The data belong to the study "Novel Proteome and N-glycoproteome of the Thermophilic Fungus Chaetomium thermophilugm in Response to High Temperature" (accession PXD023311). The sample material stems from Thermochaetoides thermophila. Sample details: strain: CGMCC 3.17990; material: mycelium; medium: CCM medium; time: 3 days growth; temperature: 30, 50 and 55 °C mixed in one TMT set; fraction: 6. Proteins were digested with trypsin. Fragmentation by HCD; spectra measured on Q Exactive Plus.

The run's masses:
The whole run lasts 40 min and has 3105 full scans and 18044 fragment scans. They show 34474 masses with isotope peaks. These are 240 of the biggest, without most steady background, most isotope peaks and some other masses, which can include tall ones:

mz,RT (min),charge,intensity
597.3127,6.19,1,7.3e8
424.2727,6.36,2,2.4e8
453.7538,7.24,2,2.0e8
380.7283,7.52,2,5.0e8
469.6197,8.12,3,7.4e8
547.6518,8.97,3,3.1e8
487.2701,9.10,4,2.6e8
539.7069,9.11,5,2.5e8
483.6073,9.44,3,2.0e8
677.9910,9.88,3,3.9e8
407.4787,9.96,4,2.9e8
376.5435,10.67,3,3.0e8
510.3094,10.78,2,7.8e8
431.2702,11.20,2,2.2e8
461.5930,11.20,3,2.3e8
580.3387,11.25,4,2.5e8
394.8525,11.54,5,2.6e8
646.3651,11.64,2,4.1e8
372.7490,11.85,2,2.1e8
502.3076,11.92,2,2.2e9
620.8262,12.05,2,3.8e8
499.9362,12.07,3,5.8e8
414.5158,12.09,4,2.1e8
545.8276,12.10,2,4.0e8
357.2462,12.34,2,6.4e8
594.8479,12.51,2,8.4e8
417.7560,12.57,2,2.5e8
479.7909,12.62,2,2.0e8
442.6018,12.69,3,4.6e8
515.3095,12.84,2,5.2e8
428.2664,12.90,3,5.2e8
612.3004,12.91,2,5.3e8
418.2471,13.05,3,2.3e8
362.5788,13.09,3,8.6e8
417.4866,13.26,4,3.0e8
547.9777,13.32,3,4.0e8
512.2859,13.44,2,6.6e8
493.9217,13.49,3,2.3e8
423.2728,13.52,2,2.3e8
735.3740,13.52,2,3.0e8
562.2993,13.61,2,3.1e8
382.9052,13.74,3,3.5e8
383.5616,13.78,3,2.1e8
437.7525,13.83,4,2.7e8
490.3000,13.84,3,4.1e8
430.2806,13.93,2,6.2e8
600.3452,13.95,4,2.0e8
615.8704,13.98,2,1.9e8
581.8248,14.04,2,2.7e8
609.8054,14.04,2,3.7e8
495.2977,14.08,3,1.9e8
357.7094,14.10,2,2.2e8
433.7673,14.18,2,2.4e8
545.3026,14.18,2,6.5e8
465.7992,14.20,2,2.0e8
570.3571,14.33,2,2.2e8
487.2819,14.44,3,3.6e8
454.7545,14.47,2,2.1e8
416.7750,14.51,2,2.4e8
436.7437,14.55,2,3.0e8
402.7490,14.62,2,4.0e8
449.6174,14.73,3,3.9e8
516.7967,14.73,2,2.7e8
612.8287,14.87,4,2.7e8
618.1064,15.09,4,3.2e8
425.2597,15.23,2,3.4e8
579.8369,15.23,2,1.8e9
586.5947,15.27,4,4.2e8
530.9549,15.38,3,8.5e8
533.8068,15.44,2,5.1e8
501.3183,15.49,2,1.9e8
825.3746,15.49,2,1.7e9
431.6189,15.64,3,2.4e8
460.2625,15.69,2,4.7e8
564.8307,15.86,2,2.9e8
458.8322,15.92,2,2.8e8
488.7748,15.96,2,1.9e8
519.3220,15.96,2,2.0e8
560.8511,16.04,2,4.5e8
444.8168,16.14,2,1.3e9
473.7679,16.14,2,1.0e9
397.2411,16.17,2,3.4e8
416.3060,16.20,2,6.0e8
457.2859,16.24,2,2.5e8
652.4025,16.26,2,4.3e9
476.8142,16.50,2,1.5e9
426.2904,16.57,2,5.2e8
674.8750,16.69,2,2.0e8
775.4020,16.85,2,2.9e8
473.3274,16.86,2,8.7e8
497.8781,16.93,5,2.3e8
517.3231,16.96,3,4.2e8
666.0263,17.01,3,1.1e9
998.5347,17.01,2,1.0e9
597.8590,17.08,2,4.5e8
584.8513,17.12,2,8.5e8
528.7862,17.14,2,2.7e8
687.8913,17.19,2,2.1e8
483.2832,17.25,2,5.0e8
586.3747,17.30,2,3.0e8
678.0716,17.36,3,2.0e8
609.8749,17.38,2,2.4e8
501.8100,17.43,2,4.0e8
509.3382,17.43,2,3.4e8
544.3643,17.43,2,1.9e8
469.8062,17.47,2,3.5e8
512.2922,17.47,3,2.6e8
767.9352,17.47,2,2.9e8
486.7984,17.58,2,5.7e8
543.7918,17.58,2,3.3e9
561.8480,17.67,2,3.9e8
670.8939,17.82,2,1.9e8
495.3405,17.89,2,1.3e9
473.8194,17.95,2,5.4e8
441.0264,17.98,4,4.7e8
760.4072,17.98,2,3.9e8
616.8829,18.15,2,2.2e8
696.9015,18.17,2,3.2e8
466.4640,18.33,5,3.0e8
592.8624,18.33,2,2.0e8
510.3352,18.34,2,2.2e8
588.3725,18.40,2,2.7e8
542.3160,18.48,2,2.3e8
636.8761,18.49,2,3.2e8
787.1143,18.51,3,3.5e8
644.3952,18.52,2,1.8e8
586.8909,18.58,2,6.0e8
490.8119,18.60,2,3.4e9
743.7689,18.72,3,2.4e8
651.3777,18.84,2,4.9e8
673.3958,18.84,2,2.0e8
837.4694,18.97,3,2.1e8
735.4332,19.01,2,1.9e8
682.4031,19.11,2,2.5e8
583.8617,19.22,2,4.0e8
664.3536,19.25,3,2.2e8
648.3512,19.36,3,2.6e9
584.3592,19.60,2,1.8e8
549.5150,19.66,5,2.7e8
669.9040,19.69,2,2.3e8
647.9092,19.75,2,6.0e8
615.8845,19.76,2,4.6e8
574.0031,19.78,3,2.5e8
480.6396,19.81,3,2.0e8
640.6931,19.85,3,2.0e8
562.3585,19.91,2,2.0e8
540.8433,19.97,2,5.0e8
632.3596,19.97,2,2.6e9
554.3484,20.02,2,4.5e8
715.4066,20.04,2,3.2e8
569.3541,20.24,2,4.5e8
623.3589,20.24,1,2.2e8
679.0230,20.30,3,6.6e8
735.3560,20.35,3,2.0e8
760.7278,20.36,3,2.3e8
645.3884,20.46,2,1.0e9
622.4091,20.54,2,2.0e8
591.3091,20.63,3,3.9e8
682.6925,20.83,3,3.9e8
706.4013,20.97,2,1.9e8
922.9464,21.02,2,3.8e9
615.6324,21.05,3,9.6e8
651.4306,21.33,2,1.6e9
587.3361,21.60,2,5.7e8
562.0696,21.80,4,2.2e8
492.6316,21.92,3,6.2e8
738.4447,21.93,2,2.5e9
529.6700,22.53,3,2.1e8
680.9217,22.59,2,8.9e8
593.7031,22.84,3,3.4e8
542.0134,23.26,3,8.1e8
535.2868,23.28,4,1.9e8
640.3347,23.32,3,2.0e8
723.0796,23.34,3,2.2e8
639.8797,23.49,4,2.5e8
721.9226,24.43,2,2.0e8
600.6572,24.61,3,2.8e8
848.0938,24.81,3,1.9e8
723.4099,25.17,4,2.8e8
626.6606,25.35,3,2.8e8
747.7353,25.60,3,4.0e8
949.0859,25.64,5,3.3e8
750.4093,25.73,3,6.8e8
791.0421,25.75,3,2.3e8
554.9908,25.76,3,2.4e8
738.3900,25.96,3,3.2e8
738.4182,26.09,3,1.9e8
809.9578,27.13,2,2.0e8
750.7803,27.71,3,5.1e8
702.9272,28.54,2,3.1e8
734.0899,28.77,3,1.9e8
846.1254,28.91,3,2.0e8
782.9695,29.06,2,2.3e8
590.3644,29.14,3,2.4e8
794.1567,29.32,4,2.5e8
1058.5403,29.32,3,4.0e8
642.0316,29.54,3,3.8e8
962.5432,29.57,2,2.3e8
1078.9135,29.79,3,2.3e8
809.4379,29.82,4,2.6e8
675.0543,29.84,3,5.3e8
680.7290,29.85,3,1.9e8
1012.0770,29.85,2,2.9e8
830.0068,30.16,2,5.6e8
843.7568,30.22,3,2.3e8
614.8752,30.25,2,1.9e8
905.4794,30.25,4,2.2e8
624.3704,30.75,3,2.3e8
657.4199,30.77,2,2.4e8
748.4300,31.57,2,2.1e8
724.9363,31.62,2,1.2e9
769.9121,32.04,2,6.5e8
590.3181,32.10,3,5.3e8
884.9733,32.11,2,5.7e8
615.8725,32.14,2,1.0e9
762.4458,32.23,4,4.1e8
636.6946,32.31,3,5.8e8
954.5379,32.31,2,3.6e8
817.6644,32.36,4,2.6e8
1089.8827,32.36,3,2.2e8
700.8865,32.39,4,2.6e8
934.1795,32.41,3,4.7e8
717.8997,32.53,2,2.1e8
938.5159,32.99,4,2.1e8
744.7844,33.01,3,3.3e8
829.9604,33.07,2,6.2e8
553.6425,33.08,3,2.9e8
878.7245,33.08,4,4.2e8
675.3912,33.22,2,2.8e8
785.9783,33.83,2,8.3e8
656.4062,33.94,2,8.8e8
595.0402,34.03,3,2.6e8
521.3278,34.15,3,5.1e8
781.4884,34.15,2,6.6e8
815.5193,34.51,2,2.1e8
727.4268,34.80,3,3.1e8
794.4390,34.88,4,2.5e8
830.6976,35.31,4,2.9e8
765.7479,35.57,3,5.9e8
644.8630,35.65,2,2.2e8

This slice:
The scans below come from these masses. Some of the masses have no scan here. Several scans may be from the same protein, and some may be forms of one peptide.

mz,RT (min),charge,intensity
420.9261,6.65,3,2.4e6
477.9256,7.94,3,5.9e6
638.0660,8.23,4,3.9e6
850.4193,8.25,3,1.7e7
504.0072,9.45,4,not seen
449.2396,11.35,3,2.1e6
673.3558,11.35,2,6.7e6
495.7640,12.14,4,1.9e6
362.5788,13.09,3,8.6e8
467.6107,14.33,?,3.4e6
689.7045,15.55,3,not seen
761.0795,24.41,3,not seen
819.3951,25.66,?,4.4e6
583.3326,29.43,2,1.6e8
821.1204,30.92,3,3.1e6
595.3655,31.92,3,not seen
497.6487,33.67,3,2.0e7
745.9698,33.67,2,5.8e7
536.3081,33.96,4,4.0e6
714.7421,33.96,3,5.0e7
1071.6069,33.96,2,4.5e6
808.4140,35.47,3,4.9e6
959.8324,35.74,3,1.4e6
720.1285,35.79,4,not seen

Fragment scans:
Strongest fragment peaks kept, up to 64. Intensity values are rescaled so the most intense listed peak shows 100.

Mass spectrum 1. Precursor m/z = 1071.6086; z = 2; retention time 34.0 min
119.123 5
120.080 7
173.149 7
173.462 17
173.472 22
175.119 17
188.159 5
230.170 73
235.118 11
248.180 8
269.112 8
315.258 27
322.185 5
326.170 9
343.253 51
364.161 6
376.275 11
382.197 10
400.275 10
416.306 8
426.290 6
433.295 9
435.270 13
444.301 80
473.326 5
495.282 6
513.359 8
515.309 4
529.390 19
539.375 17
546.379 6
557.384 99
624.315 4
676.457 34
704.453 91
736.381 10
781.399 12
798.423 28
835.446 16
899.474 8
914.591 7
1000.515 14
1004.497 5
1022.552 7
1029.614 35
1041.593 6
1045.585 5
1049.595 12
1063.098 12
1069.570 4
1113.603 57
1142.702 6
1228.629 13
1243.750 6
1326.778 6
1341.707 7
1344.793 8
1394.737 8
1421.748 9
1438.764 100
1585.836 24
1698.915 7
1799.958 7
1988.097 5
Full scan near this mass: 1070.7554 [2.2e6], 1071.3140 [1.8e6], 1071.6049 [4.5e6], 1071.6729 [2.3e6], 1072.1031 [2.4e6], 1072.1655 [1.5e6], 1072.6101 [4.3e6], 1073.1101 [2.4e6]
Peaks accounted for: 175.119 y1+, 322.185 y2+, 435.270 y3+, 798.423 y6+, 899.474 y7+, 1000.515 y8+, 1113.603 y9+, 1228.629 y10+, 1341.707 y11+, 1438.764 y12+, 1585.836 y13+, 1698.915 y14+, 1799.958 y15+, 343.253 b1+, 444.301 b2+, 557.384 b3+, 704.453 b4+, 914.591 b6+, 1029.614 b7+, 1142.702 b8+, 1243.750 b9+, 1344.793 b10+, 781.399 y6-NH3+, 1421.748 y12-NH3+, 426.290 b2-H2O+, 539.375 b3-H2O+, 1326.778 b10-H2O+, 315.258 a1+, 416.306 a2+, 529.390 a3+, 676.457 a4+, 1063.098 p-NH3++, 235.118 int. PH, 326.170 int. PLD, 364.161 int. PHE, 624.315 int. PHELF, 120.080 imm F, 230.170 whole tag
Shortlist:
  (tmt)-LTLFPLDITTPHELFR | 99%
Protein: Inosine/uridine-preferring nucleoside hydrolase domain-containing protein (CTHT_0060110, G0SEY2, Chaetomium thermophilum)

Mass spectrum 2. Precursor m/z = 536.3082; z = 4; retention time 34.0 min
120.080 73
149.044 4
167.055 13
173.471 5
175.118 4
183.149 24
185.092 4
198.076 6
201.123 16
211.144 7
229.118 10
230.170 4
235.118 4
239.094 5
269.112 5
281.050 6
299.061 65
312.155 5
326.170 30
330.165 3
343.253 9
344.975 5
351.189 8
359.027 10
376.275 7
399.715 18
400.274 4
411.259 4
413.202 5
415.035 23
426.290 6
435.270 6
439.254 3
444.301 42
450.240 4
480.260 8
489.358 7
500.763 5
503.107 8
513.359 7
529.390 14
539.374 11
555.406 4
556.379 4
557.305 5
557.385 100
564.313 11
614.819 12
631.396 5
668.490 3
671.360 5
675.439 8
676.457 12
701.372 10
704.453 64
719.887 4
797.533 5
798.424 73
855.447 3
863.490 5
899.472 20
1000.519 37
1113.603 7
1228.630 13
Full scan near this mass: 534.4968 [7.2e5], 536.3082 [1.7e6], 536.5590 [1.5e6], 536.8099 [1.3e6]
Same neutral mass as scan 1, at another charge and at about the same time. The peaks in common include scan 1's b4+, y1+, y3+, y6+, y7+, y8+, y9+ and y10+.
Peaks accounted for: 175.118 y1+, 435.270 y3+, 564.313 y4+, 701.372 y5+, 351.189 y5++, 798.424 y6+, 399.715 y6++, 899.472 y7+, 450.240 y7++, 1000.519 y8+, 500.763 y8++, 1113.603 y9+, 557.305 y9++, 1228.630 y10+, 614.819 y10++, 671.360 y11++, 719.887 y12++, 480.260 y12+++, 343.253 b1+, 444.301 b2+, 557.385 b3+, 704.453 b4+, 426.290 b2-H2O+, 539.374 b3-H2O+, 529.390 a3+, 676.457 a4+, 183.149 int. PL-CO, 201.123 int. LD-CO, 211.144 int. PL, 229.118 int. LD, 235.118 int. PH, 312.155 int. DIT-H2O, 326.170 int. PLD, 330.165 int. DIT, 439.254 int. PLDI, 120.080 imm F, 230.170 whole tag
Shortlist:
  (tmt)-LTLFPLDITTPHELFR | 99%
Protein: Inosine/uridine-preferring nucleoside hydrolase domain-containing protein (CTHT_0060110, G0SEY2, Chaetomium thermophilum)

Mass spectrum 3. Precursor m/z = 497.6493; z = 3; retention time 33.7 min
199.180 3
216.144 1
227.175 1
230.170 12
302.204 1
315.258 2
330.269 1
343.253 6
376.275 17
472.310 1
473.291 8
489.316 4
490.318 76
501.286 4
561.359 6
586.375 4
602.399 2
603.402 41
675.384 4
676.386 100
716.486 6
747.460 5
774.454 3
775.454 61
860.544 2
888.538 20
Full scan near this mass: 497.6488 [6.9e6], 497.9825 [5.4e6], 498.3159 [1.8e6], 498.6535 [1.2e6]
Peaks accounted for: 376.275 y1+, 603.402 y3+, 302.204 y3++, 716.486 y4+, 343.253 b1+, 490.318 b2+, 561.359 b3+, 676.386 b4+, 775.454 b5+, 888.538 b6+, 473.291 y2-NH3+, 586.375 y3-NH3+, 472.310 b2-H2O+, 315.258 a1+, 747.460 a5+, 860.544 a6+, 199.180 int. LL-CO, 227.175 int. LL, 230.170 whole tag
Shortlist:
  (tmt)-IFADVLLNK(tmt) | 99%
Protein: Inosine/uridine-preferring nucleoside hydrolase domain-containing protein (CTHT_0060110, G0SEY2, Chaetomium thermophilum)

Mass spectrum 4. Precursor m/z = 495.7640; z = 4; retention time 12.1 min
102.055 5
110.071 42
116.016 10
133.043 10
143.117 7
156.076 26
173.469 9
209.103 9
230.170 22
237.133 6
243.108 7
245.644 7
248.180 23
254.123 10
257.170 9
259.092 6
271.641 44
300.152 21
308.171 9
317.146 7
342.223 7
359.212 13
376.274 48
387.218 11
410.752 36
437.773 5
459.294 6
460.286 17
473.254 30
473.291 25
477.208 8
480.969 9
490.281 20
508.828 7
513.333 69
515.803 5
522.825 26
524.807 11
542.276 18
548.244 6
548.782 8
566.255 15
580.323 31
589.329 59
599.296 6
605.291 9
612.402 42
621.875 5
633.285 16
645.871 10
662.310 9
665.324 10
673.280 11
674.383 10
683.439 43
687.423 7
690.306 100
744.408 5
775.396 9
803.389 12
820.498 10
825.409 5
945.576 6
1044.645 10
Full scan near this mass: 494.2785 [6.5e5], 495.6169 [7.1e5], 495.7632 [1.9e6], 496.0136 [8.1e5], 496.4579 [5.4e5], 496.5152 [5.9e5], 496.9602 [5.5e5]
Peaks accounted for: 376.274 y1+, 513.333 y2+, 257.170 y2++, 612.402 y3+, 683.439 y4+, 342.223 y4++, 820.498 y5+, 410.752 y5++, 460.286 y6++, 524.807 y7++, 589.329 y8++, 645.871 y9++, 674.383 y10++, 359.212 b1+, 473.254 b2+, 633.285 b3+, 690.306 b4+, 803.389 b5+, 515.803 y7-H2O++, 580.323 y8-H2O++, 673.280 b4-NH3+, 605.291 a3+, 662.310 a4+, 775.396 a5+, 209.103 int. HA, 237.133 int. VH, 259.092 int. EE, 300.152 int. GIE, 308.171 int. VHA, 102.055 imm E, 110.071 imm H, 133.043 imm C(cam), 230.170 whole tag
Shortlist:
  (tmt)-ENC(cam)GIEEVHAVHK(tmt) | 99%
Protein: Transmembrane GTPase-like protein (CTHT_0026580, G0S6K9, Chaetomium thermophilum)

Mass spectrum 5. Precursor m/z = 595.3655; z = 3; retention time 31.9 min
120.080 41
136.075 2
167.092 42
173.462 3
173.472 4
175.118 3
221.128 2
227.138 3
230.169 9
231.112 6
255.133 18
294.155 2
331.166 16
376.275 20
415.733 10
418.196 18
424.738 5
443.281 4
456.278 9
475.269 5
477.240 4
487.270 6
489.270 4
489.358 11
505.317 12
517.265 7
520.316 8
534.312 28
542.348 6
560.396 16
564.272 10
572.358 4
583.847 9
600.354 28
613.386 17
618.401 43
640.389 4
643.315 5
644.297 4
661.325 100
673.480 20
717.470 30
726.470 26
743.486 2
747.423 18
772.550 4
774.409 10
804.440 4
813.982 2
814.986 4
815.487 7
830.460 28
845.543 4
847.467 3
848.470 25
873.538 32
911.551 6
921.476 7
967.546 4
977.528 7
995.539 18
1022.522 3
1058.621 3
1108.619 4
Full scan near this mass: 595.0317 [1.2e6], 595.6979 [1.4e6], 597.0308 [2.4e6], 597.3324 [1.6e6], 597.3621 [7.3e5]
Peaks accounted for: 376.275 y1+, 505.317 y2+, 618.401 y3+, 717.470 y4+, 911.551 y5+, 456.278 y5++, 1058.621 y6+, 443.281 b2+, 542.348 b3+, 613.386 b4+, 726.470 b5+, 873.538 b6+, 534.312 b7++, 583.847 b8++, 640.389 b9++, 845.543 a6+, 120.080 imm F, 230.169 whole tag
Shortlist:
  (tmt)-NVVALFH(cam)VLEK(tmt) | 90%
Protein: Inosine/uridine-preferring nucleoside hydrolase domain-containing protein (CTHT_0060110, G0SEY2, Chaetomium thermophilum)

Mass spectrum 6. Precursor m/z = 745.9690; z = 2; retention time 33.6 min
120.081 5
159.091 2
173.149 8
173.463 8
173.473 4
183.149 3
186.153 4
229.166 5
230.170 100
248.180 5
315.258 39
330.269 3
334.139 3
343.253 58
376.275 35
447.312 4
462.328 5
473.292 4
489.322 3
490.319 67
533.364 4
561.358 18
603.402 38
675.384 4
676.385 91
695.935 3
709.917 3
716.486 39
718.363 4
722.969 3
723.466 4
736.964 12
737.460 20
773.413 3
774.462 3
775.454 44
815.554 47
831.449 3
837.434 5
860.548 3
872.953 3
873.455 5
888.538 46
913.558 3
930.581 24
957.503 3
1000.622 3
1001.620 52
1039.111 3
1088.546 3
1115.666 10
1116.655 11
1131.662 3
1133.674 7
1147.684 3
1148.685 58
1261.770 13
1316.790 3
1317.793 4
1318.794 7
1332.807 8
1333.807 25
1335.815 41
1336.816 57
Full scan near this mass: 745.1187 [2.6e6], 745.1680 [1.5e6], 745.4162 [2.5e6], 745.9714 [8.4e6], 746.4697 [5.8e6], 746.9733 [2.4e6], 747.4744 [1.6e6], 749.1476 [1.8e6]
The same neutral mass as scan 3, at another charge and at about the same time. The peaks in common include that scan's b2+, b3+, b4+, b5+, b6+, y1+, y3+ and y4+.
Peaks accounted for: 376.275 y1+, 603.402 y3+, 716.486 y4+, 815.554 y5+, 930.581 y6+, 1148.685 y8+, 343.253 b1+, 490.319 b2+, 561.358 b3+, 676.385 b4+, 775.454 b5+, 888.538 b6+, 1001.620 b7+, 1115.666 b8+, 473.292 y2-NH3+, 913.558 y6-NH3+, 1131.662 y8-NH3+, 315.258 a1+, 462.328 a2+, 533.364 a3+, 860.548 a6+, 736.964 p-H2O++, 737.460 p-NH3++, 334.139 int. FAD, 120.081 imm F, 230.170 whole tag
Shortlist:
  (tmt)-IFADVLLNK(tmt) | 99%
Protein: Inosine/uridine-preferring nucleoside hydrolase domain-containing protein (CTHT_0060110, G0SEY2, Chaetomium thermophilum)

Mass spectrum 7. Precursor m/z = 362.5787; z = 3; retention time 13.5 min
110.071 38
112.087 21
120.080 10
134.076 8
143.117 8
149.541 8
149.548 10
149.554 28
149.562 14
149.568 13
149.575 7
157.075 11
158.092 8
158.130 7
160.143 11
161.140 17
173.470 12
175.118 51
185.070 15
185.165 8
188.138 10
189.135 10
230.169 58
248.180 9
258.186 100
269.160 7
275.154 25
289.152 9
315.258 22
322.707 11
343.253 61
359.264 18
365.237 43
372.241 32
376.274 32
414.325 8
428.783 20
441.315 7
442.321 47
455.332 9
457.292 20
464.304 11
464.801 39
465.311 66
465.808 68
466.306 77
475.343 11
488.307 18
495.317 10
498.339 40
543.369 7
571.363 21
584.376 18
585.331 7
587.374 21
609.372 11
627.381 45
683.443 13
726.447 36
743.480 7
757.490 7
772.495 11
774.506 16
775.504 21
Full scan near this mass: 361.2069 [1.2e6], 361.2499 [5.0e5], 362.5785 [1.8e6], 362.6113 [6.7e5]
Peaks accounted for: none made
Shortlist: no confident match

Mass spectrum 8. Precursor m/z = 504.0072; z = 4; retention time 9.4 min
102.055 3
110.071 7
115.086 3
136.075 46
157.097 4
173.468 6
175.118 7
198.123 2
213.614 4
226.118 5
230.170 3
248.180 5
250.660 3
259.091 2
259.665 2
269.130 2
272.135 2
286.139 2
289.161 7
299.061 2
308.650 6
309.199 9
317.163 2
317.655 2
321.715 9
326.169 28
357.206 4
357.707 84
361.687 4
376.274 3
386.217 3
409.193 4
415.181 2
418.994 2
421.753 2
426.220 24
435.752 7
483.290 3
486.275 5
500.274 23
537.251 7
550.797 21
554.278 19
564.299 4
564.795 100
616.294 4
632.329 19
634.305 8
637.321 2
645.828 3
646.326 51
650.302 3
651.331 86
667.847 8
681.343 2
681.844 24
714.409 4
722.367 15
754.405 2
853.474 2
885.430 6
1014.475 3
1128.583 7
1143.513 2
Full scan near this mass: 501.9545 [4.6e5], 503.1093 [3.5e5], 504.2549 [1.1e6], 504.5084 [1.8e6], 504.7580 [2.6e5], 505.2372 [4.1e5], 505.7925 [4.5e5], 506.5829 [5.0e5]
Peaks accounted for: 175.118 y1+, 289.161 y2+, 426.220 y3+, 213.614 y3++, 554.278 y4+, 651.331 y5+, 326.169 y5++, 722.367 y6+, 361.687 y6++, 885.430 y7+, 1014.475 y8+, 1143.513 y9+, 650.302 y11++, 250.660 b2++, 714.409 b4+, 357.707 b4++, 386.217 b5++, 435.752 b6++, 500.274 b7++, 1128.583 b8+, 564.795 b8++, 646.326 b9++, 681.844 b10++, 272.135 y2-NH3+, 409.193 y3-NH3+, 537.251 y4-NH3+, 269.130 y4-NH3++, 634.305 y5-NH3+, 317.655 y5-NH3++, 483.290 b2-NH3+, 754.405 b5-NH3+, 853.474 b6-NH3+, 637.321 b9-H2O++, 157.097 int. GV, 198.123 int. PQ-CO, 226.118 int. PQ, 259.091 int. EE, 286.139 int. GVE, 415.181 int. GVEE, 102.055 imm E, 110.071 imm H, 136.075 imm Y, 230.170 whole tag
Shortlist:
  (tmt)-NRVN(deam)GVEEYAPQHNR | 98%
Protein: ENTH domain-containing protein (CTHT_0042580, G0SAK2, Chaetomium thermophilum)

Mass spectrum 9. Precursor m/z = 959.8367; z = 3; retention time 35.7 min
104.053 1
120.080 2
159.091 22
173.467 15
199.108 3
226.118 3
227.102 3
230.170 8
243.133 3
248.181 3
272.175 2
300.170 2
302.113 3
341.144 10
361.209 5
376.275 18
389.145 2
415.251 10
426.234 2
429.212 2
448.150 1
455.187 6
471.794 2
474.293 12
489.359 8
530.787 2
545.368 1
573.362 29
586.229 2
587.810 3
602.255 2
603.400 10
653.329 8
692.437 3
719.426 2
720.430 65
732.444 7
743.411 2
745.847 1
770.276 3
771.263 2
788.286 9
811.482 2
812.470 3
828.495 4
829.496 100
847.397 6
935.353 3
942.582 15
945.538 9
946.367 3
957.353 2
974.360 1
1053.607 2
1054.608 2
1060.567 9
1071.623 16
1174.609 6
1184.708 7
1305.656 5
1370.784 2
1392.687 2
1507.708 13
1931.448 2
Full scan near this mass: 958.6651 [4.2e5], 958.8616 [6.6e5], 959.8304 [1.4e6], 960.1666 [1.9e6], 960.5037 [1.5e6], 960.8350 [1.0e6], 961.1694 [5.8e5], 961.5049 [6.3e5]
Peaks accounted for: 376.275 y1+, 489.359 y2+, 603.400 y3+, 732.444 y4+, 829.496 y5+, 415.251 y5++, 942.582 y6+, 471.794 y6++, 1071.623 y7+, 1184.708 y8+, 1370.784 y9+, 743.411 y10++, 361.209 b1+, 474.293 b2+, 573.362 b3+, 720.430 b4+, 945.538 b6+, 1060.567 b7+, 1174.609 b8+, 1305.656 b9+, 1392.687 b10+, 1507.708 b11+, 811.482 y5-H2O+, 812.470 y5-NH3+, 1053.607 y7-H2O+, 545.368 a3+, 692.437 a4+, 199.108 int. PE-CO, 226.118 int. PQ, 227.102 int. PE, 243.133 int. LE, 272.175 int. WL-CO, 300.170 int. WL, 302.113 int. DW, 341.144 int. PQD, 389.145 int. SDW, 429.212 int. WLE, 448.150 int. DNMS, 455.187 int. PQDN, 586.229 int. PQDNM, 104.053 imm M, 120.080 imm F, 159.091 imm W, 230.170 whole tag, 1054.608 y7-H2O+ iso1
Shortlist:
  (tmt)-MIVFPQDNMSDWLELPENIK(tmt) | 99%
Protein: Lon protease homolog, mitochondrial (PIM1, G0S8D7, Chaetomium thermophilum)

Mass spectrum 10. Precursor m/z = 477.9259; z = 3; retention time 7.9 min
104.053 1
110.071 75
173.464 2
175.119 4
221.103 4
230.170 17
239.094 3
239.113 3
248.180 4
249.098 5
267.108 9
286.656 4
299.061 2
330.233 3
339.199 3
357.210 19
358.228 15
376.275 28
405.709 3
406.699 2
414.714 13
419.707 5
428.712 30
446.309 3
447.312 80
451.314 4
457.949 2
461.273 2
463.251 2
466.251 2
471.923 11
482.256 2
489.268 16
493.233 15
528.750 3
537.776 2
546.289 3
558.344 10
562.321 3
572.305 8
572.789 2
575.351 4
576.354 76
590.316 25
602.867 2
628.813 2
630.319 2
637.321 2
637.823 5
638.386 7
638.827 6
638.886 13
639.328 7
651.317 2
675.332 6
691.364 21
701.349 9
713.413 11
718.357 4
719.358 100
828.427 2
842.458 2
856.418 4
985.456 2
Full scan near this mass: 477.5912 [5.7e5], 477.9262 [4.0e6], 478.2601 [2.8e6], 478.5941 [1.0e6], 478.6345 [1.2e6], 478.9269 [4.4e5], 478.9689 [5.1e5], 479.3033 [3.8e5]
Peaks accounted for: 376.275 y1+, 447.312 y2+, 576.354 y3+, 713.413 y4+, 357.210 y4++, 842.458 y5+, 537.776 y7++, 358.228 b1+, 489.268 b2+, 590.316 b3+, 719.358 b4+, 856.418 b5+, 428.712 b5++, 985.456 b6+, 493.233 b6++, 528.750 b7++, 558.344 y3-H2O+, 463.251 y6-H2O++, 572.305 b3-H2O+, 701.349 b4-H2O+, 419.707 b5-H2O++, 330.233 a1+, 461.273 a2+, 562.321 a3+, 691.364 a4+, 828.427 a5+, 471.923 p-H2O+++, 239.113 int. EH-CO, 249.098 int. EH-H2O, 267.108 int. EH, 104.053 imm M, 110.071 imm H, 230.170 whole tag
Shortlist:
  (tmt)-QMTEHEAK(tmt) | 99%
Protein: ENTH domain-containing protein (CTHT_0042580, G0SAK2, Chaetomium thermophilum)

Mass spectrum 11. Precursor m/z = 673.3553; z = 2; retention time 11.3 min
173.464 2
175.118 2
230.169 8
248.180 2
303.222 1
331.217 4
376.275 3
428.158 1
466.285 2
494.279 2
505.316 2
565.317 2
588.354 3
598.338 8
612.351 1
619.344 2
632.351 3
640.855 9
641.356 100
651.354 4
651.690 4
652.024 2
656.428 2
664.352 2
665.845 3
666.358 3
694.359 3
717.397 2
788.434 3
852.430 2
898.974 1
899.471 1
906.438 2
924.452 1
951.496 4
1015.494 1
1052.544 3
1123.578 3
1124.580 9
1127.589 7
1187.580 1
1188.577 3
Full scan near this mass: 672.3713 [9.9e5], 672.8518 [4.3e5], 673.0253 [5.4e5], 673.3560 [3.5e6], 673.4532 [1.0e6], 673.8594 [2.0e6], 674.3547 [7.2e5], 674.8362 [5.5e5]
Peaks accounted for: 376.275 y1+, 505.316 y2+, 852.430 y5+, 1015.494 y6+, 331.217 b1+, 494.279 b2+, 565.317 b3+, 694.359 b4+, 588.354 y3-CH4SO+, 717.397 y4-CH4SO+, 788.434 y5-CH4SO+, 951.496 y6-CH4SO+, 906.438 b6-CH4SO+, 303.222 a1+, 466.285 a2+, 641.356 p-CH4SO++, 664.352 p-H2O++, 230.169 whole tag
Shortlist:
  (tmt)-TYAEM(ox)EK(tmt) | 90%
Protein: Inosine triphosphate pyrophosphatase (CTHT_0028050, G0S7G4, Chaetomium thermophilum)

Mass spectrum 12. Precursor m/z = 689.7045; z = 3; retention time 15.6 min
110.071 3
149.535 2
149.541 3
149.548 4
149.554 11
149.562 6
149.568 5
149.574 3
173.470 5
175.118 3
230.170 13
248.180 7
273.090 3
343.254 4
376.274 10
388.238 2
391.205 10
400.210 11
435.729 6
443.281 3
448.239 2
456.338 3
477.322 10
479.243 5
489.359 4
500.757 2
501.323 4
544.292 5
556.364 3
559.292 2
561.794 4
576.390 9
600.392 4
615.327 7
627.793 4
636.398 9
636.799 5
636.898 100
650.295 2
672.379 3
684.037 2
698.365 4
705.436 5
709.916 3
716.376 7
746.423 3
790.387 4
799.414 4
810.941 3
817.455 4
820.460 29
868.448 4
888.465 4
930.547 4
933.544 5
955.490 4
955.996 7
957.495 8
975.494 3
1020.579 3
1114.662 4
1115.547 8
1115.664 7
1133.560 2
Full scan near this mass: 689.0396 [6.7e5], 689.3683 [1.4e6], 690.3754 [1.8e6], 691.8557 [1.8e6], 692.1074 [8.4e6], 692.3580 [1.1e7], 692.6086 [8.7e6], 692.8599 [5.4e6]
Peaks accounted for: 376.274 y1+, 477.322 y2+, 576.390 y3+, 705.436 y4+, 820.460 y5+, 933.544 y6+, 1020.579 y7+, 544.292 b4+, 615.327 b5+, 716.376 b6+, 888.465 b8+, 975.494 b9+, 1133.560 b11+, 698.365 b6-H2O+, 799.414 b7-H2O+, 1115.547 b11-H2O+, 388.238 a2+, 230.170 whole tag
Shortlist:
  (tmt)-ADGAATTASASIN(deam)EVTK(tmt) selected as M+1 | 90%
Protein: t-SNARE coiled-coil homology domain-containing protein (CTHT_0060980, G0SF67, Chaetomium thermophilum)

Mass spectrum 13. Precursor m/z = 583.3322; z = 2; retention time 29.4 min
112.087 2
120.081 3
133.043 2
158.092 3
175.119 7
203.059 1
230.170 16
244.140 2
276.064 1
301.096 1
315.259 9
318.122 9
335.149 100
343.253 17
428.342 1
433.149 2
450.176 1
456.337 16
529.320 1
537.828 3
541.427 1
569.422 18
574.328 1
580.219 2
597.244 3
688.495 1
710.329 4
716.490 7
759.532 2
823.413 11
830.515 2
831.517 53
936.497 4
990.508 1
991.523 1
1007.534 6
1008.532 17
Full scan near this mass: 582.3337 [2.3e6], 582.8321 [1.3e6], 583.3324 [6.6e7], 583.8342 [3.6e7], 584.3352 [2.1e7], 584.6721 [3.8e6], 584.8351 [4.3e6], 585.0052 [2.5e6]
Peaks accounted for: 175.119 y1+, 335.149 y2+, 450.176 y3+, 597.244 y4+, 710.329 y5+, 823.413 y6+, 343.253 b1+, 456.337 b2+, 569.422 b3+, 716.490 b4+, 831.517 b5+, 158.092 y1-NH3+, 318.122 y2-NH3+, 433.149 y3-NH3+, 580.219 y4-NH3+, 315.259 a1+, 428.342 a2+, 541.427 a3+, 688.495 a4+, 574.328 p-H2O++, 276.064 int. DC(cam), 112.087 imm R-NH3, 120.081 imm F, 133.043 imm C(cam), 230.170 whole tag
Shortlist:
  (tmt)-ILLFDC(cam)R | 99%
Protein: Putative UPF0587 protein (CTHT_0005210, G0RY31, Chaetomium thermophilum)

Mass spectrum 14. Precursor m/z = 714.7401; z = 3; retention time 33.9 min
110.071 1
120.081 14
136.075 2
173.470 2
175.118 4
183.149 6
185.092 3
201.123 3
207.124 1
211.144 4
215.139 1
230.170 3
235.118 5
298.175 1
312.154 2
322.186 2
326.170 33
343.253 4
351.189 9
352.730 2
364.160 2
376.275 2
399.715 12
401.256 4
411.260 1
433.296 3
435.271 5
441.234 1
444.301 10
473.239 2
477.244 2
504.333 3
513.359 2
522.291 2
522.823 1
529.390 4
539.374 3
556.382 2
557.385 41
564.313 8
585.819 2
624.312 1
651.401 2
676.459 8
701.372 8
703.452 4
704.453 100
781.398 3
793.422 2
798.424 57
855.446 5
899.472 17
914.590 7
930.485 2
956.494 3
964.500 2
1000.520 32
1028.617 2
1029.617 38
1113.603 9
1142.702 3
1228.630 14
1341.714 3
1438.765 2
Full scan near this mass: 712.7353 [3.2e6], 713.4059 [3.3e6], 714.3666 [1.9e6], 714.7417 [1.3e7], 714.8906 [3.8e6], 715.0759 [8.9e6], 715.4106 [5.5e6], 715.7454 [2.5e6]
The same neutral mass as scan 1, in a different charge state and at about the same time. The peaks in common include that scan's y3+, y6+, y7+, y8+, y9+, y10+, y11+ and y12+.
Peaks accounted for: 175.118 y1+, 322.186 y2+, 435.271 y3+, 564.313 y4+, 701.372 y5+, 351.189 y5++, 798.424 y6+, 399.715 y6++, 899.472 y7+, 1000.520 y8+, 1113.603 y9+, 1228.630 y10+, 1341.714 y11+, 1438.765 y12+, 793.422 y13++, 343.253 b1+, 444.301 b2+, 557.385 b3+, 704.453 b4+, 914.590 b6+, 1029.617 b7+, 1142.702 b8+, 781.398 y6-NH3+, 441.234 y7-H2O++, 539.374 b3-H2O+, 529.390 a3+, 676.459 a4+, 183.149 int. PL-CO, 207.124 int. PH-CO, 211.144 int. PL, 215.139 int. TL, 235.118 int. PH, 326.170 int. PLD, 364.160 int. PHE, 473.239 int. FPLD, 477.244 int. PHEL, 624.312 int. PHELF, 110.071 imm H, 120.081 imm F, 230.170 whole tag
Shortlist:
  (tmt)-LTLFPLDITTPHELFR | 99%
Protein: Inosine/uridine-preferring nucleoside hydrolase domain-containing protein (CTHT_0060110, G0SEY2, Chaetomium thermophilum)

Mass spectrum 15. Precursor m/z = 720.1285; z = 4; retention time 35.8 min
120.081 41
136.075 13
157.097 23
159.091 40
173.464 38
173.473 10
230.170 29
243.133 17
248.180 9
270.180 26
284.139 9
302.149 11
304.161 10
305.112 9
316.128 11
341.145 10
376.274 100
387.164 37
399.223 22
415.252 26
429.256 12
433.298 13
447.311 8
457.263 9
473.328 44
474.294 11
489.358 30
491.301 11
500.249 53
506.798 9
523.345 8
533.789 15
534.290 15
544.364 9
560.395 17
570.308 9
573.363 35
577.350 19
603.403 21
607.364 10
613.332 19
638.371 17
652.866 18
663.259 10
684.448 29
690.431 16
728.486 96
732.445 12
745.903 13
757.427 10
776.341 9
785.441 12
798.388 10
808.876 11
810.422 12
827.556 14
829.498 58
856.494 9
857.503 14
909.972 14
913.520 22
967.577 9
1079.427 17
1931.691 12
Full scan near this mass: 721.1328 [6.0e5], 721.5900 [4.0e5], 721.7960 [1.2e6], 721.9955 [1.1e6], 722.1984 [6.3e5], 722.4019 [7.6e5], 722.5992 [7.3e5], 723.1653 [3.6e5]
Same neutral mass as scan 9, in a different charge state and at about the same time. Recurring here: scan 9's b2+, b3+, y1+, y2+, y3+, y4+, y5+ and y5++.
Peaks accounted for: 376.274 y1+, 489.358 y2+, 603.403 y3+, 732.445 y4+, 829.498 y5+, 415.252 y5++, 474.294 b2+, 573.363 b3+, 341.145 int. PQD, 120.081 imm F, 159.091 imm W, 230.170 whole tag
Shortlist:
  (tmt)-MIVFPQDNMSDWLELPENIK(tmt) | 90%
Protein: Lon protease homolog, mitochondrial (PIM1, G0S8D7, Chaetomium thermophilum)
Further peaks fit a co-eluting peptide: (tmt)-IDDIAVGVVLNELGGSK(tmt), charge 3, m/z 719.75; its peaks: 577.350 y4+, 690.431 y5+, 757.427 b5+, 856.494 b6+, 913.520 b7+

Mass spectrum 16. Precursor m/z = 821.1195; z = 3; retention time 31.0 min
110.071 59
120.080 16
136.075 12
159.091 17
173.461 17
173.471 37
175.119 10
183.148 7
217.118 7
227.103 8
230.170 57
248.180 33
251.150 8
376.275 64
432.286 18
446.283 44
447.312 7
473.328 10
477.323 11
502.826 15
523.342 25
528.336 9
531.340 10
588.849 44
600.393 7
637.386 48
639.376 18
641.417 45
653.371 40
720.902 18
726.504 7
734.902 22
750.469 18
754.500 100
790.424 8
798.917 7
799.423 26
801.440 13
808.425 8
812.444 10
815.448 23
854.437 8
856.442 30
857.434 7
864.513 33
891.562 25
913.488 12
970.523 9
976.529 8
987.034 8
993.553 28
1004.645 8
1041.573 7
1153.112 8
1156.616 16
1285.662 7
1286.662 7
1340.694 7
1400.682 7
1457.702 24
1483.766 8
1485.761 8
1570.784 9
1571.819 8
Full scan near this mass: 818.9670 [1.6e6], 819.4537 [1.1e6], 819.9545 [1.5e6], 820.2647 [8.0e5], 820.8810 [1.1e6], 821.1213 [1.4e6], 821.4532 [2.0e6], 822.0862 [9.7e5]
Peaks accounted for: 376.275 y1+, 523.342 y2+, 637.386 y3+, 750.469 y4+, 864.513 y5+, 993.553 y6+, 1156.616 y7+, 1285.662 y8+, 1400.682 y9+, 1457.702 y10+, 1570.784 y11+, 854.437 y12++, 528.336 b3+, 641.417 b4+, 754.500 b5+, 891.562 b6+, 446.283 b6++, 1004.645 b7+, 502.826 b7++, 531.340 b8++, 588.849 b9++, 653.371 b10++, 734.902 b11++, 799.423 b12++, 856.442 b13++, 976.529 y6-NH3+, 790.424 b12-H2O++, 726.504 a5+, 815.448 p-NH3+++, 251.150 int. LH, 110.071 imm H, 120.080 imm F, 136.075 imm Y, 230.170 whole tag, 1286.662 y8+ iso1
Shortlist:
  (tmt)-QLGLLHLGDEYENLNFK(tmt) | 85%
  (tmt)-LQGLLHLGDEYENLNFK(tmt) | 10%
The order of two neighbouring residues is in doubt.
Protein: Transmembrane GTPase-like protein (CTHT_0026580, G0S6K9, Chaetomium thermophilum)

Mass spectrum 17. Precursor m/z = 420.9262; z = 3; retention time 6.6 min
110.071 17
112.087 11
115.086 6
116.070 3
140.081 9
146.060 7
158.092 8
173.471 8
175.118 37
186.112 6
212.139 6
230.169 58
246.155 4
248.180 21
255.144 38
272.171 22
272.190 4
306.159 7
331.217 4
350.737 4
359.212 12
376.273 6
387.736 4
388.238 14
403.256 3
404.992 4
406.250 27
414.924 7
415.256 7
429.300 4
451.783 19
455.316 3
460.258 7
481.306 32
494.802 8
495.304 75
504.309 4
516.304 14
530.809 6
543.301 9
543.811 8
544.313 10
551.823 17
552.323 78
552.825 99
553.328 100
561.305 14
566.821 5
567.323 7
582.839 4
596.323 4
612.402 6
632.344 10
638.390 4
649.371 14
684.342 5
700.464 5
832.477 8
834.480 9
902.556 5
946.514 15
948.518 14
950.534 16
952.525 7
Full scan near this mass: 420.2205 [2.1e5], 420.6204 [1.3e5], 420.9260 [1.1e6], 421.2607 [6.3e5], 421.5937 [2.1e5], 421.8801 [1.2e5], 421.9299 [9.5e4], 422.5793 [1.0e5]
Peaks accounted for: 175.118 y1+, 272.171 y2+, 700.464 y4+, 350.737 y4++, 902.556 y6+, 451.783 y6++, 359.212 b1+, 460.258 b2+, 561.305 b3+, 632.344 b4+, 495.304 b5++, 158.092 y1-NH3+, 255.144 y2-NH3+, 612.402 y3-NH3+, 543.301 b3-H2O+, 331.217 a1+, 414.924 p-H2O+++, 112.087 imm R-NH3, 230.169 whole tag, 415.256 p-H2O+++ iso1
Shortlist:
  (tmt)-ETTAK(tmt)PR | 99%
Protein: Lon protease homolog, mitochondrial (PIM1, G0S8D7, Chaetomium thermophilum)

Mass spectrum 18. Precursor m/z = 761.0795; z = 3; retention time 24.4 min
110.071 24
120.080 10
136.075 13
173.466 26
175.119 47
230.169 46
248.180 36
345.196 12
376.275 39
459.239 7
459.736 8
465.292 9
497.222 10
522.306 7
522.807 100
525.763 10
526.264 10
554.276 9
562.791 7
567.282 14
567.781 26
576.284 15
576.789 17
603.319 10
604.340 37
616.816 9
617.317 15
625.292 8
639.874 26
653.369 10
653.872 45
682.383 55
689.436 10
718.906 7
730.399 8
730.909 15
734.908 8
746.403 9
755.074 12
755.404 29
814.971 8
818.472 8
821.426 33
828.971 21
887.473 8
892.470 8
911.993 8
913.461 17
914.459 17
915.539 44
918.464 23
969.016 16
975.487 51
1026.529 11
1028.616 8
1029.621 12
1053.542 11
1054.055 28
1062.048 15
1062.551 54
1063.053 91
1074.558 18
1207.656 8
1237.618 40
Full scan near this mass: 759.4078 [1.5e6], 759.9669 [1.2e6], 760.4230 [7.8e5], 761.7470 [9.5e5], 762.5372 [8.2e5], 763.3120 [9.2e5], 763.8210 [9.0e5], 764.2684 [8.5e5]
Peaks accounted for: 175.119 y1+, 625.292 y5+, 918.464 y8+, 459.736 y8++, 975.487 y9+, 1074.558 y10+, 1237.618 y11+, 911.993 y14++, 969.016 y15++, 345.196 b1+, 459.239 b2+, 465.292 b4++, 522.807 b5++, 604.340 b6++, 653.872 b7++, 682.383 b8++, 730.909 b9++, 828.971 b11++, 1054.055 b15++, 755.074 p-H2O+++, 755.404 p-NH3+++, 120.080 imm F, 136.075 imm Y, 230.169 whole tag
Shortlist:
  (tmt)-DNLK(tmt)DYVGPPVFTSDR | 99%
Protein: Lon protease homolog, mitochondrial (PIM1, G0S8D7, Chaetomium thermophilum)

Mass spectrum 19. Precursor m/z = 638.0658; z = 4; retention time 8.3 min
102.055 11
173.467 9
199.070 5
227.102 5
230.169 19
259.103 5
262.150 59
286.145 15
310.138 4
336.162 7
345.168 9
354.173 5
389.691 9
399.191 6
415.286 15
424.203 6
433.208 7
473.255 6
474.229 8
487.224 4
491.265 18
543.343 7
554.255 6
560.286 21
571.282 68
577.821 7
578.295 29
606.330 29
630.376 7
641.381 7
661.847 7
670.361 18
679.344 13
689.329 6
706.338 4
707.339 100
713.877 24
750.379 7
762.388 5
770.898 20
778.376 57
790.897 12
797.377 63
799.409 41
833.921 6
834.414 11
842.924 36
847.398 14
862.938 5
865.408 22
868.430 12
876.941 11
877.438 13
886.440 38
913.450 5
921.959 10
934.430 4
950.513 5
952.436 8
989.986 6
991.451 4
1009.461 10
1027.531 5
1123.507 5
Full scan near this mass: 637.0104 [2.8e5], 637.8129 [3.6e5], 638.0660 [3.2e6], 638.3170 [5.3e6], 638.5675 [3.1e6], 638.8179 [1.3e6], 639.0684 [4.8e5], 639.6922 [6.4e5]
Peaks accounted for: 262.150 y2+, 474.229 y4+, 571.282 y5+, 286.145 y5++, 797.377 y7+, 399.191 y7++, 577.821 y8++, 606.330 y9++, 670.361 y10++, 713.877 y11++, 770.898 y12++, 799.409 y13++, 842.924 y14++, 886.440 y15++, 921.959 y16++, 491.265 b3+, 578.295 b4+, 707.339 b5+, 778.376 b6+, 865.408 b7+, 952.436 b8+, 1009.461 b9+, 1123.507 b10+, 876.941 b14++, 989.986 b16++, 554.255 y5-NH3+, 661.847 y10-NH3++, 762.388 y12-NH3++, 790.897 y13-NH3++, 833.921 y14-H2O++, 834.414 y14-NH3++, 877.438 y15-H2O++, 913.450 y16-NH3++, 473.255 b3-H2O+, 560.286 b4-H2O+, 689.329 b5-H2O+, 847.398 b7-H2O+, 934.430 b8-H2O+, 991.451 b9-H2O+, 868.430 b14-NH3++, 679.344 a5+, 750.379 a6+, 227.102 int. PE, 259.103 int. SGN, 310.138 int. PPD, 415.286 int. GK(tmt), 543.343 int. QGK(tmt), 630.376 int. SQGK(tmt), 641.381 int. GK(tmt)PE, 102.055 imm E, 230.169 whole tag
Shortlist:
  (tmt)-SSSSEASSGNSQGK(tmt)PEPPDSR | 99%
Protein: Lon protease homolog, mitochondrial (PIM1, G0S8D7, Chaetomium thermophilum)

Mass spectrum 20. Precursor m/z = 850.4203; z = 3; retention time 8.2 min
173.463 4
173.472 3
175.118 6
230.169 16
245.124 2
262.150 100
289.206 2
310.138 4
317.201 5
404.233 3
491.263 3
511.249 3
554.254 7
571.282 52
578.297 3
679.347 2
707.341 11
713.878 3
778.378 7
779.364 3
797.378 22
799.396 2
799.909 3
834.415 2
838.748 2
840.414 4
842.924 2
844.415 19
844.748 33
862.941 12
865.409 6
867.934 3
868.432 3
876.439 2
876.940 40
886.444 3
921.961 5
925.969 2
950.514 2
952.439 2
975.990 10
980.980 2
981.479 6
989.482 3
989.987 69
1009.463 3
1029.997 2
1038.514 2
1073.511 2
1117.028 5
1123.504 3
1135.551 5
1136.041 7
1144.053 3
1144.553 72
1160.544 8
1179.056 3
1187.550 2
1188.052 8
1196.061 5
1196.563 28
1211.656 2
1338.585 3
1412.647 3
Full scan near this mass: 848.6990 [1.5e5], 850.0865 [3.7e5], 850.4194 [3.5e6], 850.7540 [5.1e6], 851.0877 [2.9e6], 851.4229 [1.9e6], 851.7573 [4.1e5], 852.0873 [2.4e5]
The same neutral mass as scan 19, in a different charge state and at about the same time. Shared peaks include that scan's b16++, y2+, y5+, y7+, y11++, y14++, y15++ and y16++.
Peaks accounted for: 175.118 y1+, 262.150 y2+, 571.282 y5+, 797.378 y7+, 1211.656 y9+, 713.878 y11++, 842.924 y14++, 886.444 y15++, 921.961 y16++, 1029.997 y18++, 1073.511 y19++, 1117.028 y20++, 317.201 b1+, 404.233 b2+, 491.263 b3+, 578.297 b4+, 707.341 b5+, 778.378 b6+, 865.409 b7+, 952.439 b8+, 1009.463 b9+, 1123.504 b10+, 1338.585 b12+, 876.940 b14++, 989.987 b16++, 1038.514 b17++, 1144.553 b19++, 245.124 y2-NH3+, 554.254 y5-NH3+, 779.364 y7-H2O+, 834.415 y14-NH3++, 867.934 b14-H2O++, 868.432 b14-NH3++, 980.980 b16-H2O++, 981.479 b16-NH3++, 1135.551 b19-H2O++, 1136.041 b19-NH3++, 1179.056 b20-H2O++, 289.206 a1+, 679.347 a5+, 844.415 p-H2O+++, 844.748 p-NH3+++, 310.138 int. PPD, 230.169 whole tag
Shortlist:
  (tmt)-SSSSEASSGNSQGK(tmt)PEPPDSR | 99%
Protein: Lon protease homolog, mitochondrial (PIM1, G0S8D7, Chaetomium thermophilum)

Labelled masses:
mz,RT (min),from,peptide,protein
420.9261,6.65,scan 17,(tmt)-ETTAK(tmt)PR,PIM1
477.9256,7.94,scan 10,(tmt)-QMTEHEAK(tmt),ENTH domain-containing protein (G0SAK2)
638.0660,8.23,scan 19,(tmt)-SSSSEASSGNSQGK(tmt)PEPPDSR,PIM1
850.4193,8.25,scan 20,(tmt)-SSSSEASSGNSQGK(tmt)PEPPDSR,PIM1
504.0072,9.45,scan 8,(tmt)-NRVN(deam)GVEEYAPQHNR,ENTH domain-containing protein (G0SAK2)
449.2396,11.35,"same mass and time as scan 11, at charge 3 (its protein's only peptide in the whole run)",(tmt)-TYAEM(ox)EK(tmt),Inosine triphosphate pyrophosphatase (G0S7G4) (rests on one peptide)
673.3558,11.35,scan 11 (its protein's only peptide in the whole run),(tmt)-TYAEM(ox)EK(tmt),Inosine triphosphate pyrophosphatase (G0S7G4) (rests on one peptide)
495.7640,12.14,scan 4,(tmt)-ENC(cam)GIEEVHAVHK(tmt),Transmembrane GTPase-like protein (G0S6K9)
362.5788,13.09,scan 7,unassigned,-
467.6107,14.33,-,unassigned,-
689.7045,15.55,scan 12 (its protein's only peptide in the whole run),(tmt)-ADGAATTASASIN(deam)EVTK(tmt) selected as M+1,t-SNARE coiled-coil homology domain-containing protein (G0SF67) (rests on one peptide)
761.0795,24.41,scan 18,(tmt)-DNLK(tmt)DYVGPPVFTSDR,PIM1
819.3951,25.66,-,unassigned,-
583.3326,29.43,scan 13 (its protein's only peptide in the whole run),(tmt)-ILLFDC(cam)R,Putative UPF0587 protein (G0RY31) (rests on one peptide)
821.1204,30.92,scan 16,(tmt)-QLGLLHLGDEYENLNFK(tmt),Transmembrane GTPase-like protein (G0S6K9)
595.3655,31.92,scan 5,(tmt)-NVVALFH(cam)VLEK(tmt),Inosine/uridine-preferring nucleoside hydrolase domain-containing protein (G0SEY2)
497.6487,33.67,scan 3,(tmt)-IFADVLLNK(tmt),Inosine/uridine-preferring nucleoside hydrolase domain-containing protein (G0SEY2)
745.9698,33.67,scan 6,(tmt)-IFADVLLNK(tmt),Inosine/uridine-preferring nucleoside hydrolase domain-containing protein (G0SEY2)
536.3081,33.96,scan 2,(tmt)-LTLFPLDITTPHELFR,Inosine/uridine-preferring nucleoside hydrolase domain-containing protein (G0SEY2)
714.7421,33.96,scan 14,(tmt)-LTLFPLDITTPHELFR,Inosine/uridine-preferring nucleoside hydrolase domain-containing protein (G0SEY2)
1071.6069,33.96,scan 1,(tmt)-LTLFPLDITTPHELFR,Inosine/uridine-preferring nucleoside hydrolase domain-containing protein (G0SEY2)
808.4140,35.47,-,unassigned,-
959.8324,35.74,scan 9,(tmt)-MIVFPQDNMSDWLELPENIK(tmt),PIM1
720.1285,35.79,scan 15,(tmt)-MIVFPQDNMSDWLELPENIK(tmt),PIM1

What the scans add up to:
- Scans 1, 2, 3, 5, 6 and 14: 3 peptides of Inosine/uridine-preferring nucleoside hydrolase domain-containing protein (CTHT_0060110, G0SEY2, Chaetomium thermophilum). These scans cover residues 52-62, 263-278 and 423-431 of its 434 residues.
- Scans 4 and 16: 2 peptides of Transmembrane GTPase-like protein (CTHT_0026580, G0S6K9, Chaetomium thermophilum). These scans cover residues 349-361 and 719-735 of its 938 residues.
- Scans 8 and 10: 2 peptides of ENTH domain-containing protein (CTHT_0042580, G0SAK2, Chaetomium thermophilum). These scans cover residues 151-165 and 463-470 of its 578 residues.
- Scans 9, 15, 17, 18, 19 and 20: 4 peptides of Lon protease homolog, mitochondrial (PIM1, G0S8D7, Chaetomium thermophilum). These scans cover residues 115-135, 874-880, 896-911 and 1061-1080 of its 1143 residues.